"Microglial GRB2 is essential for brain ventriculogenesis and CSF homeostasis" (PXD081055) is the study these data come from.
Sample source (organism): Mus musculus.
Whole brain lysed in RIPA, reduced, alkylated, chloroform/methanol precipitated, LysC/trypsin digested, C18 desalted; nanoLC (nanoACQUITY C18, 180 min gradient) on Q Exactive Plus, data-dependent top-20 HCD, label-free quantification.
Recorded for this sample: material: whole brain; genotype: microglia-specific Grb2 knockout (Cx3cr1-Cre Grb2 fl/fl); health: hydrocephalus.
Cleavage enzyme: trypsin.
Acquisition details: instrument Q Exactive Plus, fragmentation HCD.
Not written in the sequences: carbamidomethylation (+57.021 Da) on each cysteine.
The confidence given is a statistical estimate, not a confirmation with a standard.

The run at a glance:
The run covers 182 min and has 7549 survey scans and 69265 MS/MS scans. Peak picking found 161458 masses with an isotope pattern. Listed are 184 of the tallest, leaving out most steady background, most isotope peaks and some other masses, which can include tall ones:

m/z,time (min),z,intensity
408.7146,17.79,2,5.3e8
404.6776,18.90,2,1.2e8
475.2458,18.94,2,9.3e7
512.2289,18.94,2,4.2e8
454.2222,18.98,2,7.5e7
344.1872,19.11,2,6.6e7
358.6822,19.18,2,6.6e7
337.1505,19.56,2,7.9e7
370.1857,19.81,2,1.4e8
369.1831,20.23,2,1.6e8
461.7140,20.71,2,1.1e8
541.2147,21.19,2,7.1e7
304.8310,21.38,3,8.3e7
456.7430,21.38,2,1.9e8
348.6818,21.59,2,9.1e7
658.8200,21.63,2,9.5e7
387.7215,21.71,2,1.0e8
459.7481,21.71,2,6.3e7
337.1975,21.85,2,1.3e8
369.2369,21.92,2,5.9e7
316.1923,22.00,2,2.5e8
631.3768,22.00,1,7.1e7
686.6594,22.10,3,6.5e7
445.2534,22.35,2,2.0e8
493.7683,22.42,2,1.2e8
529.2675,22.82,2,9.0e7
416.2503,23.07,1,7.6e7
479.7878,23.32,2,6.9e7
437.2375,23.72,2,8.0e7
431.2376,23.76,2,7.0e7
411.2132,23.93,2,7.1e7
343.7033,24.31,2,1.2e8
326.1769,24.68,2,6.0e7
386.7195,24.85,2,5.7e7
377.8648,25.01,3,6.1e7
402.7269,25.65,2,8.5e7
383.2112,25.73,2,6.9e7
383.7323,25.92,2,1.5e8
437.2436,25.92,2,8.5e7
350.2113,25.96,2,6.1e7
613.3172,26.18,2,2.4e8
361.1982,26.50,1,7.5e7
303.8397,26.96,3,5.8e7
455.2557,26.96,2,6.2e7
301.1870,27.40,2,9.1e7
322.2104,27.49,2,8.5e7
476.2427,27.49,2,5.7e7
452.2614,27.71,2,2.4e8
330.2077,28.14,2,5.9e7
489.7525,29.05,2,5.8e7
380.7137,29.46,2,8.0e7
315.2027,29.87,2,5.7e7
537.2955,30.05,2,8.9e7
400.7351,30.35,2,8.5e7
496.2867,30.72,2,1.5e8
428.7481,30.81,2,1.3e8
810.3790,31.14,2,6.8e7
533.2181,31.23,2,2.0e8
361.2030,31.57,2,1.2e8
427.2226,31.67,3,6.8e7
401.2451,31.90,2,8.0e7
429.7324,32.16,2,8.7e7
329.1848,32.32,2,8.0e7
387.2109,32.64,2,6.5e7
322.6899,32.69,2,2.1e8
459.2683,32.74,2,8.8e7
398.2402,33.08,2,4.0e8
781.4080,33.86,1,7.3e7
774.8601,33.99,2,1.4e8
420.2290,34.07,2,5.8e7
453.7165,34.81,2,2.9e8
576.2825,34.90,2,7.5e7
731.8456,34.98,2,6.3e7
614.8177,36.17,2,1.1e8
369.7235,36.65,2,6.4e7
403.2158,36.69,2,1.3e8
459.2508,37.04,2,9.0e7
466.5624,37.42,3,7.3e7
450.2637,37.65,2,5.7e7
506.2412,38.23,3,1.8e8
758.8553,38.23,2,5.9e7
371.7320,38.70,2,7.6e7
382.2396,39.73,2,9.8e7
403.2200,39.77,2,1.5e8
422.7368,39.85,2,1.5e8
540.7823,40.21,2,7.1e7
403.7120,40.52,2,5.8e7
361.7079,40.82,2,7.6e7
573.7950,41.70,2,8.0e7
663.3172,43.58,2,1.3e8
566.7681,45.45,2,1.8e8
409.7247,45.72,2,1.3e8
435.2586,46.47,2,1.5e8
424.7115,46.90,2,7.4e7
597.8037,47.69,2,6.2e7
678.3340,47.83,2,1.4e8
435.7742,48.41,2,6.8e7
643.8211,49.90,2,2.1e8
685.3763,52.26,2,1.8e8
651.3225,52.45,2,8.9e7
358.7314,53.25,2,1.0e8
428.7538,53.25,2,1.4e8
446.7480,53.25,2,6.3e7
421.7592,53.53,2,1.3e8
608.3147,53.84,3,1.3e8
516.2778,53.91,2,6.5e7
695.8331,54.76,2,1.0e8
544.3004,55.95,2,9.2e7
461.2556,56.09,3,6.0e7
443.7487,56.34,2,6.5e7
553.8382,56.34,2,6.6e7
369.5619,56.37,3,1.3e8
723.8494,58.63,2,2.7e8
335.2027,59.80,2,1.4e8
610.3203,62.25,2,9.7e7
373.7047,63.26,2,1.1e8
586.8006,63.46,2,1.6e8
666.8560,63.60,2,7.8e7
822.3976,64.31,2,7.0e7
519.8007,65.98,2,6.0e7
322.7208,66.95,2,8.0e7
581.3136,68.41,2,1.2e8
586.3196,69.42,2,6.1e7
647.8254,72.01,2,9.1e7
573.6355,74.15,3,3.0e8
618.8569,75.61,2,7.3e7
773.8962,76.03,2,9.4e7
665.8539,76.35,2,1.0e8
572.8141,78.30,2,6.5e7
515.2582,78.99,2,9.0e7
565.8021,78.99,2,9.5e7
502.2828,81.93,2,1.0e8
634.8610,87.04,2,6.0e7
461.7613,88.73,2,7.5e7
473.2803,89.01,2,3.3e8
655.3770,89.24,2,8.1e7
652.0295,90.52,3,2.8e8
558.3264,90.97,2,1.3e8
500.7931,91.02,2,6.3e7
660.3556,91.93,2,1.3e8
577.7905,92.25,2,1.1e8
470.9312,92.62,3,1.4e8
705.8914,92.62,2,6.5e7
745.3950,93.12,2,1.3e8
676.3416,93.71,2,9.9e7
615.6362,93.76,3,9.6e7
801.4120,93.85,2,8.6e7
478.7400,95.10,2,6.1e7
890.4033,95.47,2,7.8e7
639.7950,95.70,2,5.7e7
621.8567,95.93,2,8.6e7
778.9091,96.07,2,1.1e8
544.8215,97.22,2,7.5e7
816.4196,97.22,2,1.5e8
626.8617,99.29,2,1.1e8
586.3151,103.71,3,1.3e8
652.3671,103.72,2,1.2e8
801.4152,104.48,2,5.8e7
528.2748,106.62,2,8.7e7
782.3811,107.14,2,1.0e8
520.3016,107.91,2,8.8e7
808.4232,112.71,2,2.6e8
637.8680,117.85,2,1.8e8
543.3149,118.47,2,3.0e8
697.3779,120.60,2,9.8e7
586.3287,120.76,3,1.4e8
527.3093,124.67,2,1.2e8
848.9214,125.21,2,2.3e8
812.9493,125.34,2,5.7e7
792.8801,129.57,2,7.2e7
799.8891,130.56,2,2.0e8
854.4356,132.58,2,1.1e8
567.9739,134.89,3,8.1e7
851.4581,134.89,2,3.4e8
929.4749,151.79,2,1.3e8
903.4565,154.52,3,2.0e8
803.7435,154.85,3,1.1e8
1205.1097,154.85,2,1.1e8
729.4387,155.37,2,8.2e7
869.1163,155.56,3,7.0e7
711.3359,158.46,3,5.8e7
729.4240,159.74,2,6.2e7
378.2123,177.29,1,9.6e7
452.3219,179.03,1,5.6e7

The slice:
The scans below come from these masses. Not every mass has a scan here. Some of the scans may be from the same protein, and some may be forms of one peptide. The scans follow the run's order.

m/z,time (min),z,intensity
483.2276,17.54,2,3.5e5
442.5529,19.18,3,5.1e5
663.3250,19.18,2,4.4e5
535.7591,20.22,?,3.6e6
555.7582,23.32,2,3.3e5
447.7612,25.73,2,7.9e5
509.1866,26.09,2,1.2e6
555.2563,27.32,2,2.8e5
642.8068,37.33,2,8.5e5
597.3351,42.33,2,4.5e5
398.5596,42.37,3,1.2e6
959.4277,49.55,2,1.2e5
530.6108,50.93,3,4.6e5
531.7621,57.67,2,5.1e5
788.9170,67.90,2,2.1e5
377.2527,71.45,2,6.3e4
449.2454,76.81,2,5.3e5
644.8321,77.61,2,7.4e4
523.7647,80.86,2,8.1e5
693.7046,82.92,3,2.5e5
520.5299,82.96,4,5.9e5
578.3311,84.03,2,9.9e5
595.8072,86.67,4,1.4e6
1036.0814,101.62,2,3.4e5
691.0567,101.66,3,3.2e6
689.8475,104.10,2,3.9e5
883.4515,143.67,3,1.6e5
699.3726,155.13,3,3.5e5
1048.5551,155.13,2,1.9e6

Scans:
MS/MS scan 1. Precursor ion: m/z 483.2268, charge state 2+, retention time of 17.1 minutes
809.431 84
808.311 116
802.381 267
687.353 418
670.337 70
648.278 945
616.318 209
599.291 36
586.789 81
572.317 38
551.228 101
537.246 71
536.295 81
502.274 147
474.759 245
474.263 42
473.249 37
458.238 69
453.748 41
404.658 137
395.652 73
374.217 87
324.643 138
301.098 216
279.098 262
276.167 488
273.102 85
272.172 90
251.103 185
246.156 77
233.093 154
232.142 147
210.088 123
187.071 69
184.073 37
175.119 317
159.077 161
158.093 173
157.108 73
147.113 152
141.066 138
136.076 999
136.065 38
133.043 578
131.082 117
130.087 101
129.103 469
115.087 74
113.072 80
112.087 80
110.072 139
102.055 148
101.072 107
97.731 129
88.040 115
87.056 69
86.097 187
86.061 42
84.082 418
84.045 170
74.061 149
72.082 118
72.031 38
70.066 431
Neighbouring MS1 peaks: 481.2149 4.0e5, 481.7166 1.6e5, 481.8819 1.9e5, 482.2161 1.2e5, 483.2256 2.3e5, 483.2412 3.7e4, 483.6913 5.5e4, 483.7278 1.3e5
Top candidate: YDANQQAR
Match confidence: 0.99
Not ruled out: none found
Protein: Solute carrier family 35 member E1 (Slc35e1, Q8CD26)
Peak assignments: immonium Q-17 (84.05), immonium N (87.06), immonium D (88.04), immonium Q (101.07), immonium R-17 (112.09), immonium Y (136.08), y1-18 (157.11), y1-17 (158.09), y1 (175.12), y2 (246.16), a2 (251.10), b2 (279.10), y3 (374.22), y4 (502.27), y5-17 (599.29), y5 (616.32), y6 (687.35), y7 (802.38)

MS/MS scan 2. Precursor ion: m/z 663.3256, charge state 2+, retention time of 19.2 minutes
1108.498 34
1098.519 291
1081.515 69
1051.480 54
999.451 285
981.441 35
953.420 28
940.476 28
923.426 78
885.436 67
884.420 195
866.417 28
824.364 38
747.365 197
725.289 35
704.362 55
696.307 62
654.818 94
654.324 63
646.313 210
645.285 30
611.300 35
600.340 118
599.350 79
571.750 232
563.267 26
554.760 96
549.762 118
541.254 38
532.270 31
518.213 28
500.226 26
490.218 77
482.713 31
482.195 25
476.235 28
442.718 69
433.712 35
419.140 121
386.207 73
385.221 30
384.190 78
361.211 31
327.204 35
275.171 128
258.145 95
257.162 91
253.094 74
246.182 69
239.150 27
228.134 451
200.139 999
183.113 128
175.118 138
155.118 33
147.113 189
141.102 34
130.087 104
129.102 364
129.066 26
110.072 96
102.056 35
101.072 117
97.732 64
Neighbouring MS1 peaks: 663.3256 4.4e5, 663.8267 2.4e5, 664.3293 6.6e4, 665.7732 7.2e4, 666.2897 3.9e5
Top candidate: NIVDHTNEQQK
Match confidence: 0.99
Not ruled out: none found
Protein: Kinesin-like protein KIF3B (Kif3b, Q61771)
Peak assignments: immonium Q (101.07), immonium E (102.06), immonium H (110.07), y1-18 (129.10), y1-17 (130.09), y1 (147.11), a2 (200.14), b2 (228.13), internal DH (253.09), y2-18 (257.16), y2-17 (258.15), y2 (275.17), b3 (327.20), y3-18 (385.22), y3-17 (386.21), y7-18(2+) (433.71), y7(2+) (442.72), internal HTNE (482.20), y8(2+) (500.23), y4 (532.27), y9-17(2+) (541.25), y9(2+) (549.76), y5 (646.31), precursor-18(2+) (654.32), precursor-17(2+) (654.82), y6 (747.37), y7-18 (866.42), y7 (884.42), b8 (923.43), y8-18 (981.44), y8 (999.45), b9 (1051.48), y9 (1098.52)

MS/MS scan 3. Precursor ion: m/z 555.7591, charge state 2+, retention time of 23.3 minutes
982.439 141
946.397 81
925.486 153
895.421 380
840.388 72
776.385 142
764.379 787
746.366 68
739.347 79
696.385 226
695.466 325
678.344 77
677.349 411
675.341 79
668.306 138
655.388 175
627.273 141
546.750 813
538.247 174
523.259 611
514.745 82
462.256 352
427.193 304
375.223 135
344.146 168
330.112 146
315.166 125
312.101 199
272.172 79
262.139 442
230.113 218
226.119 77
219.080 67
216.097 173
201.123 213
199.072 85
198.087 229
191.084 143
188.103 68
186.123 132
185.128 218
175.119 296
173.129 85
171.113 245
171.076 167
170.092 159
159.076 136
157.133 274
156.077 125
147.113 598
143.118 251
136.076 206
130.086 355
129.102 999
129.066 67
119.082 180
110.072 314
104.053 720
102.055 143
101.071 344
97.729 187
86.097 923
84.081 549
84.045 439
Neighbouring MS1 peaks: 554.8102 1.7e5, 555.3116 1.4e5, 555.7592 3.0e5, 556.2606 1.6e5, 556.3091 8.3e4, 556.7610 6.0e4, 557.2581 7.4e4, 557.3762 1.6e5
Top candidate: QSMSSQSLDK
Match confidence: 0.99
Not ruled out: none found
Protein: Amyloid-beta A4 precursor protein-binding family A member 1 (Apba1, B2RUJ5)
Peak assignments: immonium Q-17 (84.05), immonium K-17 (84.08), immonium L/I (86.10), a1 (101.07), immonium M (104.05), y1-18 (129.10), y1-17 (130.09), y1 (147.11), internal SL-28 (173.13), a2 (188.10), internal SM-28 (191.08), b2-18 (198.09), b2-17 (199.07), internal SL (201.12), b2 (216.10), internal SM (219.08), y2 (262.14), b3-17 (330.11), y3 (375.22), y4 (462.26), precursor-18(2+) (546.75), y6 (677.35), y7-18 (746.37), y7 (764.38), y8 (895.42), b9-18 (946.40), y9 (982.44)

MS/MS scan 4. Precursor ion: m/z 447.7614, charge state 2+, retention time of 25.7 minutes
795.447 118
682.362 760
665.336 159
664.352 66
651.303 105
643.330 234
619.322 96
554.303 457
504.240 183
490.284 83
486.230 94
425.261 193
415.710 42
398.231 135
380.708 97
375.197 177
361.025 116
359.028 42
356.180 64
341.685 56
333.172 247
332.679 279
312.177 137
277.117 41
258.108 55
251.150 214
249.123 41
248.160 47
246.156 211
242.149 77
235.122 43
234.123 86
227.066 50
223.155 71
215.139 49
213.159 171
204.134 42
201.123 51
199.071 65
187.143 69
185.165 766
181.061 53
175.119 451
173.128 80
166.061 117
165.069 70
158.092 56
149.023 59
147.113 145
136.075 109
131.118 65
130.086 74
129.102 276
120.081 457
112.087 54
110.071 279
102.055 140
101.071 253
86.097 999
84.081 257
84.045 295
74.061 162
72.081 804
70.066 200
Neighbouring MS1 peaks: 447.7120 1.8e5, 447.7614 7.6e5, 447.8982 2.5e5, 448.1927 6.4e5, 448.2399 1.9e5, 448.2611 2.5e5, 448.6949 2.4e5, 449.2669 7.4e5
Top candidate: VLQEIHR
Match confidence: 0.98
Not ruled out: none found
Protein: Inactive dipeptidyl peptidase 10 (Dpp10, Q6NXK7)
Peak assignments: immonium V (72.08), immonium E-18 (84.05), immonium L/I (86.10), immonium Q (101.07), immonium E (102.06), immonium H (110.07), immonium R-17 (112.09), y1-17 (158.09), y1 (175.12), a2 (185.17), b2 (213.16), internal IH-28 (223.16), internal LQ (242.15), internal IH (251.15), internal QE (258.11), y2 (312.18), y5-18(2+) (332.68), y5-17(2+) (333.17), y5(2+) (341.69), y6(2+) (398.23), y3 (425.26), y4 (554.30), y5-18 (664.35), y5-17 (665.34), y5 (682.36), y6 (795.45)

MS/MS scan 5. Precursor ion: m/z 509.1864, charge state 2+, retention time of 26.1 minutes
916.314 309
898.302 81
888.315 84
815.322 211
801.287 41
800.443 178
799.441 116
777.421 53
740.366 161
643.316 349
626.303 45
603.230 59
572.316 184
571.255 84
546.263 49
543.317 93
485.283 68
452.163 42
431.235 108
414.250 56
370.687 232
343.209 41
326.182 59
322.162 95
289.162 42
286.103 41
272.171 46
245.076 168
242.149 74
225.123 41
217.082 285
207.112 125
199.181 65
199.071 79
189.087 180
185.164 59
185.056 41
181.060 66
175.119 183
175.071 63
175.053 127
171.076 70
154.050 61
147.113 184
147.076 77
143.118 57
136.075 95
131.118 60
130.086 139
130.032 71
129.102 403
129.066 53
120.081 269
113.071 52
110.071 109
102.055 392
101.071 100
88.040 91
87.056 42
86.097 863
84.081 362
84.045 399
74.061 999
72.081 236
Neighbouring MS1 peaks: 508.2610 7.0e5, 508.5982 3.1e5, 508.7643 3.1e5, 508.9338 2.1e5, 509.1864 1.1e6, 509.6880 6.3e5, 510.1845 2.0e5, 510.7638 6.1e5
Top candidate: none found

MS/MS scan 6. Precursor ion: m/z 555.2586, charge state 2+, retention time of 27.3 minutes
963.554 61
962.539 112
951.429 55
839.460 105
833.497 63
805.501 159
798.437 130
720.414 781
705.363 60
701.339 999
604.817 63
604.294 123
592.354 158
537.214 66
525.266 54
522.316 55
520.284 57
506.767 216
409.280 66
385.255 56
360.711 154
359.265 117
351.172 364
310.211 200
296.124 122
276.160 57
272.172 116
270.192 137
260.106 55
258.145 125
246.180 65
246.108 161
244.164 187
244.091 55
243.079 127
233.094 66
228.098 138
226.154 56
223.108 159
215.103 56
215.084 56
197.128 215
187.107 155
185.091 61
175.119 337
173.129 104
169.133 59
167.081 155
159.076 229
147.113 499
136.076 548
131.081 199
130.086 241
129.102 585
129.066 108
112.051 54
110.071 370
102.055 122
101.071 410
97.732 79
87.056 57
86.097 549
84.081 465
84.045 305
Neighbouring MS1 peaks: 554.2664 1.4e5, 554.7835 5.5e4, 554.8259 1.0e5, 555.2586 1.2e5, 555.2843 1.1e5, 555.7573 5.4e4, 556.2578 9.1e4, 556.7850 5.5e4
Top candidate: SASYPCATPR
Match confidence: 0.99
Not ruled out: none found
Protein: Autophagy-related protein 9A (Atg9a, Q68FE2)
Peak assignments: a2 (131.08), immonium Y (136.08), b2 (159.08), y1 (175.12), b3-18 (228.10), b3 (246.11), y2 (272.17), y6(2+) (351.17), y6 (701.34), y8 (951.43)

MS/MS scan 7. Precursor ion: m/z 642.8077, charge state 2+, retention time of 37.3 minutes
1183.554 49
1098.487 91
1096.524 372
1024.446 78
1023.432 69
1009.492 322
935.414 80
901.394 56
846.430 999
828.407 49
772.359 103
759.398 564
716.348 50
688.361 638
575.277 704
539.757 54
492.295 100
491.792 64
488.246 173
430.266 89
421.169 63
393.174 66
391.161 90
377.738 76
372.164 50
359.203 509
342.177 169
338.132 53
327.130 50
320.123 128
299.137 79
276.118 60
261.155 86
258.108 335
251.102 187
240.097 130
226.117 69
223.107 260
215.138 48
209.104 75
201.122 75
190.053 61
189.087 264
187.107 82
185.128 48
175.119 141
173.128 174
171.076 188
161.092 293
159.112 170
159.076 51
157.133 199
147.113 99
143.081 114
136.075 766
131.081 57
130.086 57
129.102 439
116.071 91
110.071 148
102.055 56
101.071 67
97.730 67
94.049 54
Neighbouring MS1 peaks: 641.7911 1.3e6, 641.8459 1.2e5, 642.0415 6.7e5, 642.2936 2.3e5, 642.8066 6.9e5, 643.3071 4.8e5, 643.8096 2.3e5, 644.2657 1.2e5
Top candidate: TSSYSALSEPSR
Match confidence: 0.99
Not ruled out: none found
Protein: Enoyl-[acyl-carrier-protein] reductase, mitochondrial (Mecr, Q9DCS3)
Peak assignments: immonium E (102.06), internal SA-28 (131.08), immonium Y (136.08), internal AL-28 (157.13), internal SA (159.08), a2 (161.09), b2-18 (171.08), internal LS-28 (173.13), y1 (175.12), internal AL (185.13), b2 (189.09), internal LS (201.12), internal SY-28 (223.11), internal SY (251.10), b3-18 (258.11), b3 (276.12), internal SSY-18 (320.12), internal SSY (338.13), y3-17 (342.18), y3 (359.20), b4-18 (421.17), y4 (488.25), y10-18(2+) (539.76), y5 (575.28), y6 (688.36), y7 (759.40), y8 (846.43), y9 (1009.49), y10 (1096.52), y11 (1183.55)

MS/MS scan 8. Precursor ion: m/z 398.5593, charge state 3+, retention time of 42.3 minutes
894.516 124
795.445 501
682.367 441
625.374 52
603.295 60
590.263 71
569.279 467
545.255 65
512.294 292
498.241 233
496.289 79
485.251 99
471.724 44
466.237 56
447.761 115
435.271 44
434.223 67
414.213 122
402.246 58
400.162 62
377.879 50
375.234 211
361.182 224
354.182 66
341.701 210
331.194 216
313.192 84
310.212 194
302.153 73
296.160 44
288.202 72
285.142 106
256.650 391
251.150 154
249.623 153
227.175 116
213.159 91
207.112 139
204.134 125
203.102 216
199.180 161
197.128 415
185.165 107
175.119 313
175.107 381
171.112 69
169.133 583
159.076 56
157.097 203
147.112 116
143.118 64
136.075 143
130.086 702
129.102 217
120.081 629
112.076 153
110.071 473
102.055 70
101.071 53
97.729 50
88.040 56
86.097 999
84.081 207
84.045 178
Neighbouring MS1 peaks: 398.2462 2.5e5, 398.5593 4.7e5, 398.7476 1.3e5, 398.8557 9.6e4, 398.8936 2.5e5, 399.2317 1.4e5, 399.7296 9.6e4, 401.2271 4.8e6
Top candidate: TTPVLLAHGER
Match confidence: 0.99
Not ruled out: none found
Protein: 26S proteasome non-ATPase regulatory subunit 2 (Psmd2, Q8VDM4)
Peak assignments: immonium E-18 (84.05), immonium L/I (86.10), immonium E (102.06), immonium H (110.07), a2 (175.11), y1 (175.12), b2 (203.10), y4(2+) (249.62), y5(2+) (285.14), internal PVL (310.21), y9(3+) (331.19), y3 (361.18), internal LLAH (435.27), y8(2+) (447.76), y9(2+) (496.29), y4 (498.24), y5 (569.28), y6 (682.37), y7 (795.45), y8 (894.52)

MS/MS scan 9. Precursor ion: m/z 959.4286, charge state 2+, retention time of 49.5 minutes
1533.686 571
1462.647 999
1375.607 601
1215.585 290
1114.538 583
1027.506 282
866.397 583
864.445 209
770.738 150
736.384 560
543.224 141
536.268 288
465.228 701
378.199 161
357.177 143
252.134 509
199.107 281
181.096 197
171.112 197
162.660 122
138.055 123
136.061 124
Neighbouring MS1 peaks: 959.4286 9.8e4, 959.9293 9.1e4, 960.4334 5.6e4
Top candidate: ADPTASCTSYQSLASSGSK
Match confidence: 0.99
Not ruled out: none found
Protein: Rho family-interacting cell polarization regulator 1 (Ripor1, Q68FE6)
Peak assignments: internal PT-28 (171.11), internal PT-18 (181.10), internal PT (199.11), internal PTAS (357.18), y4 (378.20), y5 (465.23), y6 (536.27), y8 (736.38), y9 (864.45), y17(2+) (866.40), y10 (1027.51), y11 (1114.54), y12 (1215.59), y13 (1375.61), y14 (1462.65), y15 (1533.69)

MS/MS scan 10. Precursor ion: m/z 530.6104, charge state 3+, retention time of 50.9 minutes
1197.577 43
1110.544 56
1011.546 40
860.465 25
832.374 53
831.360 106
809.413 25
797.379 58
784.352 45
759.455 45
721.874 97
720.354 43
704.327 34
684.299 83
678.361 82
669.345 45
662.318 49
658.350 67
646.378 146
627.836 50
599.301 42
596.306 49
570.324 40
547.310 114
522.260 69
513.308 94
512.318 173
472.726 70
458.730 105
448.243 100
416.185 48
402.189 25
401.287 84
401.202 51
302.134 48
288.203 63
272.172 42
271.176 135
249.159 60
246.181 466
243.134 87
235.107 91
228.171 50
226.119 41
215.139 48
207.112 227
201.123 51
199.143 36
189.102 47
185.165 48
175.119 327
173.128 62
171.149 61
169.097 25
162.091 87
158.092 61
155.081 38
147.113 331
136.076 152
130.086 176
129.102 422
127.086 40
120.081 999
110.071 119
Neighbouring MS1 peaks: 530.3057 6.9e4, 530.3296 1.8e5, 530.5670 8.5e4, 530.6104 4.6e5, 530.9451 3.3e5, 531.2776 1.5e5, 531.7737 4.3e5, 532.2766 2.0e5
Top candidate: FSTDKDHLVVSDVK
Match confidence: 0.99
Not ruled out: none found
Protein: Neuronal cell adhesion molecule (Nrcam, Q810U4)
Peak assignments: immonium H (110.07), immonium F (120.08), y1-18 (129.10), y1-17 (130.09), y1 (147.11), internal VV-28 (171.15), internal VV (199.14), a2 (207.11), y2-18 (228.17), b2 (235.11), y2 (246.18), internal VSD (302.13), internal VVSD (401.20), b7(2+) (416.19), y4 (448.24), b8(2+) (472.73), b9(2+) (522.26), y5 (547.31), y10(2+) (570.32), y11(2+) (627.84), y6 (646.38), y12(2+) (678.36), y13(2+) (721.87), y7 (759.46), b7 (831.36), y9 (1011.55)

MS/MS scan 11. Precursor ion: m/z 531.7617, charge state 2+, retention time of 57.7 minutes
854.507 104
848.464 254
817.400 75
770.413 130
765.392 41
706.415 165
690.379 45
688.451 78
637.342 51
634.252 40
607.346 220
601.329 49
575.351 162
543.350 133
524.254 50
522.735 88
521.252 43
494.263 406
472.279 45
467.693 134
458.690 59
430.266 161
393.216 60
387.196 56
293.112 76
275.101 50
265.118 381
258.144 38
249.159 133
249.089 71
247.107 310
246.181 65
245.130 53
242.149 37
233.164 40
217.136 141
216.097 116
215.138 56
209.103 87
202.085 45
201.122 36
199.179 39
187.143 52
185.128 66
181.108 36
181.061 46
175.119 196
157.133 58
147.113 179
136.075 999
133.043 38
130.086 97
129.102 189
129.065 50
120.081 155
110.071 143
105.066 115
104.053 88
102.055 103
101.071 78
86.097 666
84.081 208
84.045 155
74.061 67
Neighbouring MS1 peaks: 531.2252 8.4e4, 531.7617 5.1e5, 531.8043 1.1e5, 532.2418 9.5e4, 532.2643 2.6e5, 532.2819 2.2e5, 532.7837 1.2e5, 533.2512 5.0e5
Top candidate: EYYITM[Oxidation]VK
Match confidence: 0.99
Not ruled out: none found
Protein: Inactive dipeptidyl peptidase 10 (Dpp10, Q6NXK7) (or a close relative)
Peak assignments: immonium T (74.06), immonium E-18 (84.05), immonium K-17 (84.08), immonium L/I (86.10), a1 (102.06), immonium M (104.05), y1-18 (129.10), y1-17 (130.09), immonium Y (136.08), y1 (147.11), internal IT-28 (187.14), internal IT (215.14), y2 (246.18), internal TM[Oxidation] (249.09), a2 (265.12), b2-18 (275.10), b2 (293.11), y3 (393.22), y4-64 (430.27), y4 (494.26), y5-64 (543.35), y5 (607.35), y6-64 (706.42), y6 (770.41)

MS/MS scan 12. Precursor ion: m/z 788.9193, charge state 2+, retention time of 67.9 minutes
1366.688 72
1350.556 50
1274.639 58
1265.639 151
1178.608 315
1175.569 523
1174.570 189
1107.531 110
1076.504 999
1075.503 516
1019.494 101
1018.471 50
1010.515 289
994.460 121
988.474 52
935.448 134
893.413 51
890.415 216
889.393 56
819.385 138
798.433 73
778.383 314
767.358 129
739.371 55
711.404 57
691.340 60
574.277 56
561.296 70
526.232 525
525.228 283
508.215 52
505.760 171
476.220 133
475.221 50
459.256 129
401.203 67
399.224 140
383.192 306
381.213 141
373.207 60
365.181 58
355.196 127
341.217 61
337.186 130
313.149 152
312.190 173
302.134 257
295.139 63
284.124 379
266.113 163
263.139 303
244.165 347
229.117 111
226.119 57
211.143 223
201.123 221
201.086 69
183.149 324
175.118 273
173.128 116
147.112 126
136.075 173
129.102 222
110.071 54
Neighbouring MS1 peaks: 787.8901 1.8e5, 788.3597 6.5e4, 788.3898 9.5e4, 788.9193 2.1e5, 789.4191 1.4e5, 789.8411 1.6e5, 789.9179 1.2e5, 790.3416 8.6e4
Top candidate: PLTSPAPDSPEQIPK
Match confidence: 0.90
Not ruled out: none found
Protein: Rho family-interacting cell polarization regulator 1 (Ripor1, Q68FE6)
Peak assignments: y1-18 (129.10), y1 (147.11), a2 (183.15), b2 (211.14), y2 (244.17), internal APD (284.12), b3 (312.19), b4-18 (381.21), b4 (399.22), y9(2+) (505.76), y6 (711.40), y7 (798.43), y9 (1010.52), y11 (1178.61), y12 (1265.64), y13 (1366.69)

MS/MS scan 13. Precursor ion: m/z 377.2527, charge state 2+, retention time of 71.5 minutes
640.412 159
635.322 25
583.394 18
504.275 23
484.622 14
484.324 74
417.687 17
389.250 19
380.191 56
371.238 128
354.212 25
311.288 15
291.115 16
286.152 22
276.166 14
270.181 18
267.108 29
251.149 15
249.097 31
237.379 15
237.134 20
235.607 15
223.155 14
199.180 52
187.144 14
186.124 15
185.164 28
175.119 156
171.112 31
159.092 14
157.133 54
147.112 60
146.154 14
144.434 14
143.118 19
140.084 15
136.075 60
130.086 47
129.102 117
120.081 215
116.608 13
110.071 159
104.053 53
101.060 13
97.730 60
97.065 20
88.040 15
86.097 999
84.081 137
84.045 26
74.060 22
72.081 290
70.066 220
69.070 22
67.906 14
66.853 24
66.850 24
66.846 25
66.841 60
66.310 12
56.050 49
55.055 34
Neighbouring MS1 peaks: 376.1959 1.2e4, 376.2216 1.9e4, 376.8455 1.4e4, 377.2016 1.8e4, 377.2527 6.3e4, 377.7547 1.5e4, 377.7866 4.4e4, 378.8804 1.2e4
Top candidate: LGVLPVR
Match confidence: 0.98
Not ruled out: none found
Protein: Rho guanine nucleotide exchange factor 10 (Arhgef10, Q8C033)
Peak assignments: immonium P (70.07), immonium V (72.08), immonium L/I (86.10), a2 (143.12), b2 (171.11), y1 (175.12), b3 (270.18), y3-17 (354.21), y3 (371.24), y4 (484.32), y5 (583.39), y6 (640.41)

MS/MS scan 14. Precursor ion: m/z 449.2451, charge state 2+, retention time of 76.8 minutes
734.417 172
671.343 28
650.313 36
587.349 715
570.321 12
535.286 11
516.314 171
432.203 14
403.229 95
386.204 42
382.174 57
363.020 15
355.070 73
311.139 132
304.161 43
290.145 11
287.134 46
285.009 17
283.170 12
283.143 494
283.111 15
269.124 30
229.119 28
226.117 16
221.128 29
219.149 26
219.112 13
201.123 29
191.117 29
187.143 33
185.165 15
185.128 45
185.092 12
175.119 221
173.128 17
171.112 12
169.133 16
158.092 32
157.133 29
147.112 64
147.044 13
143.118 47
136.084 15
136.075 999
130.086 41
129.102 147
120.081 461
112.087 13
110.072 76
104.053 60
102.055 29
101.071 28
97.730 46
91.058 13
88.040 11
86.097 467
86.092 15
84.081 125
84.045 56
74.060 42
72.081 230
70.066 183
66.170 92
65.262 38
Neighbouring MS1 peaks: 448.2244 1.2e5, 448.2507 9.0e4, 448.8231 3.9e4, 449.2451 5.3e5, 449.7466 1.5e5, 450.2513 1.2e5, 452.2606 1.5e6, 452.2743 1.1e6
Top candidate: YFALVER
Match confidence: 0.99
Not ruled out: none found
Protein: Vacuolar protein sorting-associated protein 51 homolog (Vps51, Q3UVL4)
Peak assignments: immonium V (72.08), immonium E-18 (84.05), immonium L/I (86.10), immonium E (102.06), immonium R-17 (112.09), immonium F (120.08), immonium Y (136.08), internal AL-28 (157.13), y1-17 (158.09), y1 (175.12), internal AL (185.13), internal FA-28 (191.12), internal VE-28 (201.12), internal FA (219.11), internal VE (229.12), a2 (283.14), y2-17 (287.13), y2 (304.16), b2 (311.14), b3 (382.17), y3-17 (386.20), y3 (403.23), y4 (516.31), y5-17 (570.32), y5 (587.35), y6 (734.42)

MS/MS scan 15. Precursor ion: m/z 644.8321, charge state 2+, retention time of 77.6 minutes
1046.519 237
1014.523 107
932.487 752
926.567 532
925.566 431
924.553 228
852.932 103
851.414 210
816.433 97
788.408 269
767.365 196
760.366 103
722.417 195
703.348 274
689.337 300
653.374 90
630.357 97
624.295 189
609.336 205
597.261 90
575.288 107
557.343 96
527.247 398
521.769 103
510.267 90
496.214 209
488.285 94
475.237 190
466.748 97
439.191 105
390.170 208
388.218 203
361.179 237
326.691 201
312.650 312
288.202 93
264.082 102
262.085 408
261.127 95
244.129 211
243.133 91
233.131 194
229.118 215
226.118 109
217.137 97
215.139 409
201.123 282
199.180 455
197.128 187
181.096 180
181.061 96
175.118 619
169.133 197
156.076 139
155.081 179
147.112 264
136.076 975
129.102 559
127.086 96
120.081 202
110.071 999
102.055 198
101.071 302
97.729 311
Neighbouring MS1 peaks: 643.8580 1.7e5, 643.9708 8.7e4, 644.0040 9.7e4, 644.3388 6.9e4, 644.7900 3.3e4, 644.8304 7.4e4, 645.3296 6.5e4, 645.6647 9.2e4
Top candidate: ELTELDIYHR
Match confidence: 0.95
Not ruled out: none found
Protein: Autophagy-related protein 9A (Atg9a, Q68FE2)
Peak assignments: a1 (102.06), immonium H (110.07), immonium Y (136.08), y1 (175.12), a2 (215.14), b2 (243.13), y3 (475.24), y5 (703.35), y6 (816.43), y8 (1046.52)

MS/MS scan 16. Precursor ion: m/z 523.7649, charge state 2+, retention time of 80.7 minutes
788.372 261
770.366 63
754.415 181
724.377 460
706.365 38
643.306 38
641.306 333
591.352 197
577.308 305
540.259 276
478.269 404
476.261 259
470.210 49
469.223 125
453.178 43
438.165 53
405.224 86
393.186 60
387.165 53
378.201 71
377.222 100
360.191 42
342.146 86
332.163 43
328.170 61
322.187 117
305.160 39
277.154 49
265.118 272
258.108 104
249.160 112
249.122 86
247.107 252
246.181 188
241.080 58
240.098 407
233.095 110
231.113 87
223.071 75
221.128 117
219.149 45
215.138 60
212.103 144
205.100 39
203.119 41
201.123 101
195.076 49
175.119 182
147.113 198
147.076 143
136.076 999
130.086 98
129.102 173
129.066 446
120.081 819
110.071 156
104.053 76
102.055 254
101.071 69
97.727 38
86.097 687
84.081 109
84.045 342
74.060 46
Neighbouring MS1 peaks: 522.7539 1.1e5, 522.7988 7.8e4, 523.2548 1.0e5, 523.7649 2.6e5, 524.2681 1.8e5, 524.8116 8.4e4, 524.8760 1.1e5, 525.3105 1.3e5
Relative to scan 11, the neutral mass is about 15.99 Da lighter. Recurring here: scan 11's y1 and y2. Moved by the same mass: that scan's y3 to 377.22, y4 to 478.27, y5 to 591.35, y6 to 754.42.
Top candidate: EYYITMVK
Match confidence: 0.99
Not ruled out: none found
Protein: Inactive dipeptidyl peptidase 10 (Dpp10, Q6NXK7) (or a close relative)
Peak assignments: immonium T (74.06), immonium E-18 (84.05), immonium K-17 (84.08), immonium L/I (86.10), a1 (102.06), immonium M (104.05), y1-18 (129.10), y1-17 (130.09), immonium Y (136.08), y1 (147.11), y2 (246.18), a2 (265.12), internal TMV (332.16), y3-17 (360.19), y3 (377.22), internal YIT (378.20), b3-18 (438.17), y4 (478.27), y5 (591.35), y6 (754.42)

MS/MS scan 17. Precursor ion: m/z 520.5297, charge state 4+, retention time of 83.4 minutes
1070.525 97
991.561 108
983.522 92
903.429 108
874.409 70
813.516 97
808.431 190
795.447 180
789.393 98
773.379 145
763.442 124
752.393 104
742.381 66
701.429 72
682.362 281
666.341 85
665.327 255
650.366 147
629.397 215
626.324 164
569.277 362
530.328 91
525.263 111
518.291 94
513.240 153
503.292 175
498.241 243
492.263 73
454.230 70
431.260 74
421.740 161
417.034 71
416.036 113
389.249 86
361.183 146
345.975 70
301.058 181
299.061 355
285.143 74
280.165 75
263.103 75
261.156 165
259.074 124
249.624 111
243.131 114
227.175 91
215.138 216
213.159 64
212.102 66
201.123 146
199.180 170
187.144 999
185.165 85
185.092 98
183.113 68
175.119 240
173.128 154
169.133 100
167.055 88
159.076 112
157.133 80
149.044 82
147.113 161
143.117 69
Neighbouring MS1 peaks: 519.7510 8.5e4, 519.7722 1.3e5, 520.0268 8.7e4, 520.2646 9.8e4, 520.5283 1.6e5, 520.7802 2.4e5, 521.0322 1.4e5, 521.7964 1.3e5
Against scan 8, the neutral mass is about 885.43 Da heavier. Recurring here: scan 8's y1, y3, y4, y4(2+), y5, y5(2+), y6 and y7.
Top candidate: TITGFQTHTTPVLLAHGER
Match confidence: 0.90
Not ruled out: none found
Protein: 26S proteasome non-ATPase regulatory subunit 2 (Psmd2, Q8VDM4)
Peak assignments: y1 (175.12), a2 (187.14), b2 (215.14), y4(2+) (249.62), y5(2+) (285.14), y3 (361.18), y4 (498.24), y5 (569.28), y6 (682.36), y7 (795.45), y9 (991.56), b10-18 (1070.53)

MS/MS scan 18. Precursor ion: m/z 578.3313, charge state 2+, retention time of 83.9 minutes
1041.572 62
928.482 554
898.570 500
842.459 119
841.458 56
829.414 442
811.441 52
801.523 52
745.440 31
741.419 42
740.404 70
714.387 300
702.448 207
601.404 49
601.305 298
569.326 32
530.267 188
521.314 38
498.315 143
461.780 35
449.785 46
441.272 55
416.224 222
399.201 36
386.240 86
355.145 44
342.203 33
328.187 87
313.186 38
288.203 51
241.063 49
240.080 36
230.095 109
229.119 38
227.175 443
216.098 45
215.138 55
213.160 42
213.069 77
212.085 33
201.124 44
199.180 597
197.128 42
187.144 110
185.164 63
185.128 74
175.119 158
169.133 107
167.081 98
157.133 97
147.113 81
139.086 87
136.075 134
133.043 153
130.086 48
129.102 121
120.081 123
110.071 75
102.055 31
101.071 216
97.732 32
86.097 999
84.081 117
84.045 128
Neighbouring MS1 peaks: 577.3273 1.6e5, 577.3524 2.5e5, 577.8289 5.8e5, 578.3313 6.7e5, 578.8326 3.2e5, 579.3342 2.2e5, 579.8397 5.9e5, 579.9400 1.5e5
Top candidate: CPPVTTVLIR
Match confidence: 0.98
Not ruled out: none found
Protein: Amyloid-beta A4 precursor protein-binding family A member 1 (Apba1, B2RUJ5)
Peak assignments: immonium L/I (86.10), a1 (133.04), y1 (175.12), a2 (230.10), b2-18 (240.08), y2 (288.20), b3 (355.15), y8-17(2+) (441.27), y8(2+) (449.79), y9(2+) (498.32), precursor-18(2+) (569.33), y5 (601.40), y6 (702.45), y7 (801.52), y8 (898.57)
Apparently also in the isolation window: ILVDLANPSGR, 2+, precursor 577.83. Ions: b2 (227.18), y4 (416.22), y5 (530.27), y6 (601.31), y7 (714.39), y8 (829.41), y9 (928.48), y10 (1041.57)

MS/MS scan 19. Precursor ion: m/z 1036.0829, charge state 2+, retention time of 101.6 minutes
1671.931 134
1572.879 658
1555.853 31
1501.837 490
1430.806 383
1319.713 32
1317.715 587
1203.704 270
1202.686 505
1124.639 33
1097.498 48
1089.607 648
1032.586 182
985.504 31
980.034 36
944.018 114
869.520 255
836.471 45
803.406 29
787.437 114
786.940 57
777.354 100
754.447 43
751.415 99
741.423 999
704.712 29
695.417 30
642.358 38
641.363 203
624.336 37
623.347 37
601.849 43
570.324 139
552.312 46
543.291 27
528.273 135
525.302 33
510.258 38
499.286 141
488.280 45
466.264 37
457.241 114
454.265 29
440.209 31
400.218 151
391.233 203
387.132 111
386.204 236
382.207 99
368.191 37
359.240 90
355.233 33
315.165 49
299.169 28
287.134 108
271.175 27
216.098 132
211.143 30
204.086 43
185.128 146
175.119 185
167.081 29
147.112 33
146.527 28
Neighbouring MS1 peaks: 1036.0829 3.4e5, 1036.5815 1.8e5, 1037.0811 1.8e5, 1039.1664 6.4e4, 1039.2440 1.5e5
Top candidate: IASQVAALDLGYKPGVEAIR
Match confidence: 0.99
Not ruled out: none found
Protein: NADH-ubiquinone oxidoreductase 75 kDa subunit, mitochondrial (Ndufs1, Q91VD9)
Peak assignments: y1 (175.12), b2 (185.13), internal SQ (216.10), y2-17 (271.18), internal ASQ (287.13), internal QVA (299.17), internal SQV (315.17), internal VAAL (355.23), y3 (359.24), b4-18 (382.21), internal ASQV (386.20), b4 (400.22), y4 (488.28), b5 (499.29), b6-18 (552.31), b6 (570.32), y11(2+) (601.85), b7-18 (623.35), b7-17 (624.34), b7 (641.36), y7 (741.42), y14(2+) (751.42), b8 (754.45), y15(2+) (786.94), y16(2+) (836.47), y8 (869.52), y18(2+) (944.02), y9 (1032.59), y10 (1089.61), y11 (1202.69), y12 (1317.72), y13 (1430.81), y14 (1501.84), y15-17 (1555.85), y15 (1572.88), y16 (1671.93)

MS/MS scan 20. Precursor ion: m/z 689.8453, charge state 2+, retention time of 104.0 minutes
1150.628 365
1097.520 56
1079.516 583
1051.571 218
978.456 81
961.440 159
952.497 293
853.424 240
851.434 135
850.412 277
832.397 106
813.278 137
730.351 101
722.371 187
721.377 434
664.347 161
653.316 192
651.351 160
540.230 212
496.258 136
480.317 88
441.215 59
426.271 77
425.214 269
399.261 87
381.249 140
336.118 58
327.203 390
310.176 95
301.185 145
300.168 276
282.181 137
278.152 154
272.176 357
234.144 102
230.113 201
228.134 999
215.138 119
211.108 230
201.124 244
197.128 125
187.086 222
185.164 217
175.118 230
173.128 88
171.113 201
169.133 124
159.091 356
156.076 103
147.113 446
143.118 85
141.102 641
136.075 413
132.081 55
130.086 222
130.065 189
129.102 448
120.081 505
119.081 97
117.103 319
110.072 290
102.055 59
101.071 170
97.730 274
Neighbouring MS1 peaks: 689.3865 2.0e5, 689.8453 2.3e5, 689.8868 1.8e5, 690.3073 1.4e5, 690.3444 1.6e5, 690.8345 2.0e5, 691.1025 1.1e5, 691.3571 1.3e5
Top candidate: LWTQEGPAAFMK
Match confidence: 0.99
Not ruled out: none found
Protein: Mitochondrial glutamate carrier 2 (Slc25a18, Q9DB41)
Peak assignments: immonium Q (101.07), immonium E (102.06), immonium F (120.08), y1-18 (129.10), y1-17 (130.09), y1 (147.11), immonium W (159.09), a2 (272.18), y2 (278.15), b2 (300.17), y3 (425.21), y4 (496.26), y6 (664.35), y7 (721.38), y8-18 (832.40), y8 (850.41), y9-17 (961.44), y9 (978.46), y10 (1079.52)

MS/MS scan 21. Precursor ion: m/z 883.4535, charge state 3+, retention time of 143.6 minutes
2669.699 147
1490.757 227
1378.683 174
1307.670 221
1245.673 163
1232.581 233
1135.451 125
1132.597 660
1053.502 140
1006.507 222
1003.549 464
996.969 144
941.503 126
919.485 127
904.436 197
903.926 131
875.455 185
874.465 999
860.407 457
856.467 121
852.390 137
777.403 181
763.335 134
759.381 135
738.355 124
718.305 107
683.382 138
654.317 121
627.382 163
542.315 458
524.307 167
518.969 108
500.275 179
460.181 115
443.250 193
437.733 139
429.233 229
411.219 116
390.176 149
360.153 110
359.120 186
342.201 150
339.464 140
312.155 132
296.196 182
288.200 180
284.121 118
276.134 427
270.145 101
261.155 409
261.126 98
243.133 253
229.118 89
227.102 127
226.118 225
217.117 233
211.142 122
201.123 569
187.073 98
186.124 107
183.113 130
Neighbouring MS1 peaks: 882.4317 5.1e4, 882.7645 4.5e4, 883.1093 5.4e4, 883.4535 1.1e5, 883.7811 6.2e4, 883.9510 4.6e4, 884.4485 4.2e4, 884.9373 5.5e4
Top candidate: LSLEVIWSPFDKDDQPSAASTVNK at M+1
Match confidence: 0.90
Not ruled out: none found
Protein: Rho family-interacting cell polarization regulator 1 (Ripor1, Q68FE6)
Peak assignments: b2-18 (183.11), b2 (201.12), y2 (261.16), b3-18 (296.20), internal LEV (342.20), internal DDQ (359.12), internal PFD (360.15), internal SLEV (429.23), y9(2+) (437.73), b4 (443.25), b5-18 (524.31), b5 (542.32), internal PFDKDD (718.31), y14(2+) (738.36), y8 (777.40), y9-18 (856.47), y16(2+) (860.41), y9 (874.47), y17(2+) (903.93), y17(2+)+i (904.44), y18(2+) (996.97), y19(2+) (1053.50), y12 (1232.58)

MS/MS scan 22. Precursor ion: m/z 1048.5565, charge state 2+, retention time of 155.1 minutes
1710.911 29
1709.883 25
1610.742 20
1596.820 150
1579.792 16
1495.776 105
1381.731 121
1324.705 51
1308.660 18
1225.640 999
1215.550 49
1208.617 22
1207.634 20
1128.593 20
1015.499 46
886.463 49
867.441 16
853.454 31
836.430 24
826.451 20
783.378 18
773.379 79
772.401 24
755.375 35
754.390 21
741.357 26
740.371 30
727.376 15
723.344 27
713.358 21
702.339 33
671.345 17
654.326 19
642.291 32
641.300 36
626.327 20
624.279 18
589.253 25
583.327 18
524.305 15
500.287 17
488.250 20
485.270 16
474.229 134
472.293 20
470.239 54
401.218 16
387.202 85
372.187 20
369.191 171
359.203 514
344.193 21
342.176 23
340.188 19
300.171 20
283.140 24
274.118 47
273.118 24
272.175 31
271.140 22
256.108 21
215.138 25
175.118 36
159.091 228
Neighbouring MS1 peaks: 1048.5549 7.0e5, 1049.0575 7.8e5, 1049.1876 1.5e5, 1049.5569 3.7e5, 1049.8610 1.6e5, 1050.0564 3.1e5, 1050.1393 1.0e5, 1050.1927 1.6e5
Top candidate: ISWLTNGVPIEIALDDPSR
Match confidence: 0.99
Not ruled out: none found
Protein: Neuronal cell adhesion molecule (Nrcam, Q810U4)
Peak assignments: immonium W (159.09), y1 (175.12), internal LT (215.14), internal SW-18 (256.11), internal NGV (271.14), internal WL-28 (272.18), internal TNG (273.12), internal SW (274.12), internal WL (300.17), internal PIE (340.19), y3-17 (342.18), y3 (359.20), b3-18 (369.19), internal TNGV (372.19), b3 (387.20), internal WLT (401.22), a4 (472.29), y4 (474.23), internal SWLT (488.25), b4 (500.29), internal PIEIA (524.31), b5-18 (583.33), y5 (589.25), y6 (702.34), b7-18 (754.39), b7-17 (755.38), b7 (772.40), y7 (773.38), b8-18 (853.45), y8 (886.46), y9 (1015.50), y10 (1128.59), y11-18 (1207.63), y11-17 (1208.62), y11 (1225.64), y12 (1324.71), y13 (1381.73), y14 (1495.78), y15-17 (1579.79), y15 (1596.82), y16 (1709.88)

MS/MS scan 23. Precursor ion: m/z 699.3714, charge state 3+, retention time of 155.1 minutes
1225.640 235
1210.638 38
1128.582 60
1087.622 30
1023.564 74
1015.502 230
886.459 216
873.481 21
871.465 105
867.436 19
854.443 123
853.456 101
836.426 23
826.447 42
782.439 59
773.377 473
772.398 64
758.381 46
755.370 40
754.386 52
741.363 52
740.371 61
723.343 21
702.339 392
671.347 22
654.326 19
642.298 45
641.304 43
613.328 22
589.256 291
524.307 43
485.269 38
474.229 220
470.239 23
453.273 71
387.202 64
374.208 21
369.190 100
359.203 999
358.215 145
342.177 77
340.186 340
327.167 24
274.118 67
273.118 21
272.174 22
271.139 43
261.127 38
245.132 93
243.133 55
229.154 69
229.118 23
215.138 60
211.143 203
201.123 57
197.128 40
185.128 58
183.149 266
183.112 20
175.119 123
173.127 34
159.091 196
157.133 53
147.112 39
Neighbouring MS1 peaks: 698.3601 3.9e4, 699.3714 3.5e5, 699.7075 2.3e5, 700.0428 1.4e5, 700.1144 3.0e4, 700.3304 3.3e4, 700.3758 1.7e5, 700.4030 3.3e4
Same neutral mass as scan 22, in a different charge state and at about the same time. Recurring here: that scan's y4, y5, y6, y7, y8, y9, y10 and y11.
Top candidate: ISWLTNGVPIEIALDDPSR
Match confidence: 0.99
Not ruled out: none found
Protein: Neuronal cell adhesion molecule (Nrcam, Q810U4)
Peak assignments: internal IA-28 (157.13), immonium W (159.09), a2 (173.13), y1 (175.12), b2-18 (183.11), internal PI-28 (183.15), internal IA (185.13), internal VP (197.13), b2 (201.12), internal PI (211.14), internal LT (215.14), internal LD (229.12), internal IE (243.13), internal NGV (271.14), internal TNG (273.12), internal SW (274.12), internal PIE (340.19), y3-17 (342.18), y3 (359.20), b3-18 (369.19), b3 (387.20), internal PIEI (453.27), y4 (474.23), internal PIEIA (524.31), y5 (589.26), y11(2+) (613.33), y6 (702.34), b7-18 (754.39), b7-17 (755.37), b7 (772.40), y7 (773.38), b8-18 (853.46), b8-17 (854.44), b8 (871.47), y8 (886.46), y9 (1015.50), y10 (1128.58), b11 (1210.64), y11 (1225.64)

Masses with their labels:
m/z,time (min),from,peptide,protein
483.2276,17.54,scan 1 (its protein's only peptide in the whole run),YDANQQAR,Slc35e1 (rests on one peptide)
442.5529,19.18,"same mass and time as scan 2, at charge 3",NIVDHTNEQQK,Kif3b
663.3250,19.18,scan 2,NIVDHTNEQQK,Kif3b
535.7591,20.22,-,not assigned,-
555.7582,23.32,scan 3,QSMSSQSLDK,Apba1
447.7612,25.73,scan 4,VLQEIHR,Dpp10
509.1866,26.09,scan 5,not assigned,-
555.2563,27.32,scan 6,SASYPCATPR,Atg9a
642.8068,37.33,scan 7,TSSYSALSEPSR,Mecr
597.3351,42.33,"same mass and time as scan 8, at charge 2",TTPVLLAHGER,Psmd2
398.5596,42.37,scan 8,TTPVLLAHGER,Psmd2
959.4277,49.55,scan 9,ADPTASCTSYQSLASSGSK,Ripor1
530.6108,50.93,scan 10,FSTDKDHLVVSDVK,Nrcam
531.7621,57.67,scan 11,EYYITM[Oxidation]VK,Dpp10 (or a close relative)
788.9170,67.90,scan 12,PLTSPAPDSPEQIPK,Ripor1
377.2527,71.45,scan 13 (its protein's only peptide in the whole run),LGVLPVR,Arhgef10 (rests on one peptide)
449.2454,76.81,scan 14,YFALVER,Vps51
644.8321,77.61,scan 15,ELTELDIYHR,Atg9a
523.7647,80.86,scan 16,EYYITMVK,Dpp10 (or a close relative)
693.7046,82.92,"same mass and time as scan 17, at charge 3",TITGFQTHTTPVLLAHGER,Psmd2
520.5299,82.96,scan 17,TITGFQTHTTPVLLAHGER,Psmd2
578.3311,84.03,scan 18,CPPVTTVLIR,Apba1
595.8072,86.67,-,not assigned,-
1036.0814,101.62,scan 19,IASQVAALDLGYKPGVEAIR,Ndufs1
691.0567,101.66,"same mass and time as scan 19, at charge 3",IASQVAALDLGYKPGVEAIR,Ndufs1
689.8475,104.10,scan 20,LWTQEGPAAFMK,Slc25a18
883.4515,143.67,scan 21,LSLEVIWSPFDKDDQPSAASTVNK at M+1,Ripor1
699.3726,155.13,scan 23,ISWLTNGVPIEIALDDPSR,Nrcam
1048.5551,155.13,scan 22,ISWLTNGVPIEIALDDPSR,Nrcam

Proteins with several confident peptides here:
- Scans 3 and 18: 2 peptides of Amyloid-beta A4 precursor protein-binding family A member 1 (Apba1, B2RUJ5). These scans cover residues 283-292 and 747-756 of its 842 residues.
- Scans 4, 11 and 16: 2 peptides of Inactive dipeptidyl peptidase 10 (Dpp10, Q6NXK7). These scans cover residues 319-326 and 612-618 of its 797 residues. 1 of the peptides could also come from a close relative.
- Scans 6 and 15: 2 peptides of Autophagy-related protein 9A (Atg9a, Q68FE2). These scans cover residues 202-211 and 759-768 of its 839 residues.
- Scans 8 and 17: 2 peptides of 26S proteasome non-ATPase regulatory subunit 2 (Psmd2, Q8VDM4). These scans cover residues 861-879 of its 908 residues.
- Scans 9, 12 and 21: 3 peptides of Rho family-interacting cell polarization regulator 1 (Ripor1, Q68FE6). These scans cover residues 310-333 and 721-754 of its 1223 residues.
- Scans 10, 22 and 23: 2 peptides of Neuronal cell adhesion molecule (Nrcam, Q810U4). These scans cover residues 386-404 and 588-601 of its 1256 residues.